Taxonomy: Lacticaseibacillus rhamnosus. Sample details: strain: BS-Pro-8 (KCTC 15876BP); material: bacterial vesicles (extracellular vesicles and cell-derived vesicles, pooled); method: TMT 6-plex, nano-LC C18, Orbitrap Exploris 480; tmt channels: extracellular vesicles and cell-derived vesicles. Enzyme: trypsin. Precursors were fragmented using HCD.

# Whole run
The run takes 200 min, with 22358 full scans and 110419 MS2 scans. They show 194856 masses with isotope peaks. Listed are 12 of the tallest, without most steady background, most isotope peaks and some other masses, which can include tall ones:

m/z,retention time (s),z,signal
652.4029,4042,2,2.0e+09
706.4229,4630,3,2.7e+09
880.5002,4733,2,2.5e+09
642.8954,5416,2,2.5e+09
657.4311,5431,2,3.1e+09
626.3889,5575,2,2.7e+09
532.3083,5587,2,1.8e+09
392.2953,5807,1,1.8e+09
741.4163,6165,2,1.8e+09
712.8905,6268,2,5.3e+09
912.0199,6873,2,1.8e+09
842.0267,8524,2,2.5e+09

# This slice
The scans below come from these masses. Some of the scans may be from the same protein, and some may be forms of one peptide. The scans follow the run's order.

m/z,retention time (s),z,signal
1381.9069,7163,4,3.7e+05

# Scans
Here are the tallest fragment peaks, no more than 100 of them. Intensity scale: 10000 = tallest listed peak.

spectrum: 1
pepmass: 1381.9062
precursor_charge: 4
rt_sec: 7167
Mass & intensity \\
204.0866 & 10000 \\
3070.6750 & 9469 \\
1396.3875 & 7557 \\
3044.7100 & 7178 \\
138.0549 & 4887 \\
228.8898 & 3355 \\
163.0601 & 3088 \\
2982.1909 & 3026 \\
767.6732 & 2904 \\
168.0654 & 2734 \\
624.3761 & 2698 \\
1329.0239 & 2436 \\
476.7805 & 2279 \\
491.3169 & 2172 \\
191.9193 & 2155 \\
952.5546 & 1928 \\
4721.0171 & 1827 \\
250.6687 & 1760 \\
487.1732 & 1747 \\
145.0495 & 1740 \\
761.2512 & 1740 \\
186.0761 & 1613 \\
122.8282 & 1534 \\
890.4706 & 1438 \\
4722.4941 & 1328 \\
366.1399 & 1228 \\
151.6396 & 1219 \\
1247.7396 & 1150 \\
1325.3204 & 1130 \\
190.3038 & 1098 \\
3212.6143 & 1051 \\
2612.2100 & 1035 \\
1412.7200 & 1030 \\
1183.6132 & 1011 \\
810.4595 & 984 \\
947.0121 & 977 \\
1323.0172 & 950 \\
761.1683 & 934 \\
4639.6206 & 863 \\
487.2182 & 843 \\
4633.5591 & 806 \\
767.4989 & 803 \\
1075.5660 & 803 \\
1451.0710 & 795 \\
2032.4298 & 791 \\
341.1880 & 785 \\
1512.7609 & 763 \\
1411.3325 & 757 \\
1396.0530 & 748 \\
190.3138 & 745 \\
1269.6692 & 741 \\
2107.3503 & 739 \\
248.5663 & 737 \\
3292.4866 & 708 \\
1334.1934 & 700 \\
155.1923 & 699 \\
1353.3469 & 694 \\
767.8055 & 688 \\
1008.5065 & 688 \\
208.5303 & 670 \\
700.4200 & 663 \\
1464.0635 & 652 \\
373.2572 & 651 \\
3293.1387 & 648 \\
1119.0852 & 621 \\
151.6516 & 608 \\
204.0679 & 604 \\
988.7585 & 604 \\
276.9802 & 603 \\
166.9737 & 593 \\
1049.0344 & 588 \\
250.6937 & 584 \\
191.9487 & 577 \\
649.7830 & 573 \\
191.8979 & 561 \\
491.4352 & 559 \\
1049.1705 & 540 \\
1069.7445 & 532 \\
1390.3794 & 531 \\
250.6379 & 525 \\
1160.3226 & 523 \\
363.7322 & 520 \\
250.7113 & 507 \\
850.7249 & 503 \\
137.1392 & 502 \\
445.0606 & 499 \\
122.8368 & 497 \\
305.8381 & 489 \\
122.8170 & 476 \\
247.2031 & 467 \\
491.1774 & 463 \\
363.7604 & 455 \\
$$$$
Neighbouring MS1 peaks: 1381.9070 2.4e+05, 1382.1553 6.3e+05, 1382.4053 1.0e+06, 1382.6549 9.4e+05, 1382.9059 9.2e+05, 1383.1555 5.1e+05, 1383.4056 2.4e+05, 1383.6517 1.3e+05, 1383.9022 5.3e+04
Peak annotations:
mz,ion
363.73,y4^2+
952.55,y6 +PE
476.78,y6^2+
1247.74,y9 +PVV
624.38,y9^2+
810.46,y13^2+
890.47,y14^2+ +C(+57.02)
947.01,y15^2+ +L
1075.57,y17^2+ +QE
1119.09,y18^2+ +S
1183.61,y19^2+ +E
1008.51,y26^3+
700.42,b5
138.05,ox HexNAc fragment
168.07,ox HexNAc-2H2O
186.08,ox HexNAc-H2O
204.09,ox HexNAc
366.14,ox HexHexNAc
1396.39,Y1^3+
1464.06,Y2^3+
Peptide: (+229.16)-SLGNVN(+1540.53)FTVSAEAVESQELC(+57.02)GSEVPVVPEHGRK(+229.16) [strong, 90%]
Source protein: Alpha-2-macroglobulin (A2M, Q7SIH1, Bos taurus), a common contaminant

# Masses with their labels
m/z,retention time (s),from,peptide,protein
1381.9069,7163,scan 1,(+229.16)-SLGNVN(+1540.53)FTVSAEAVESQELC(+57.02)GSEVPVVPEHGRK(+229.16),"A2M of Bos taurus, a contaminant"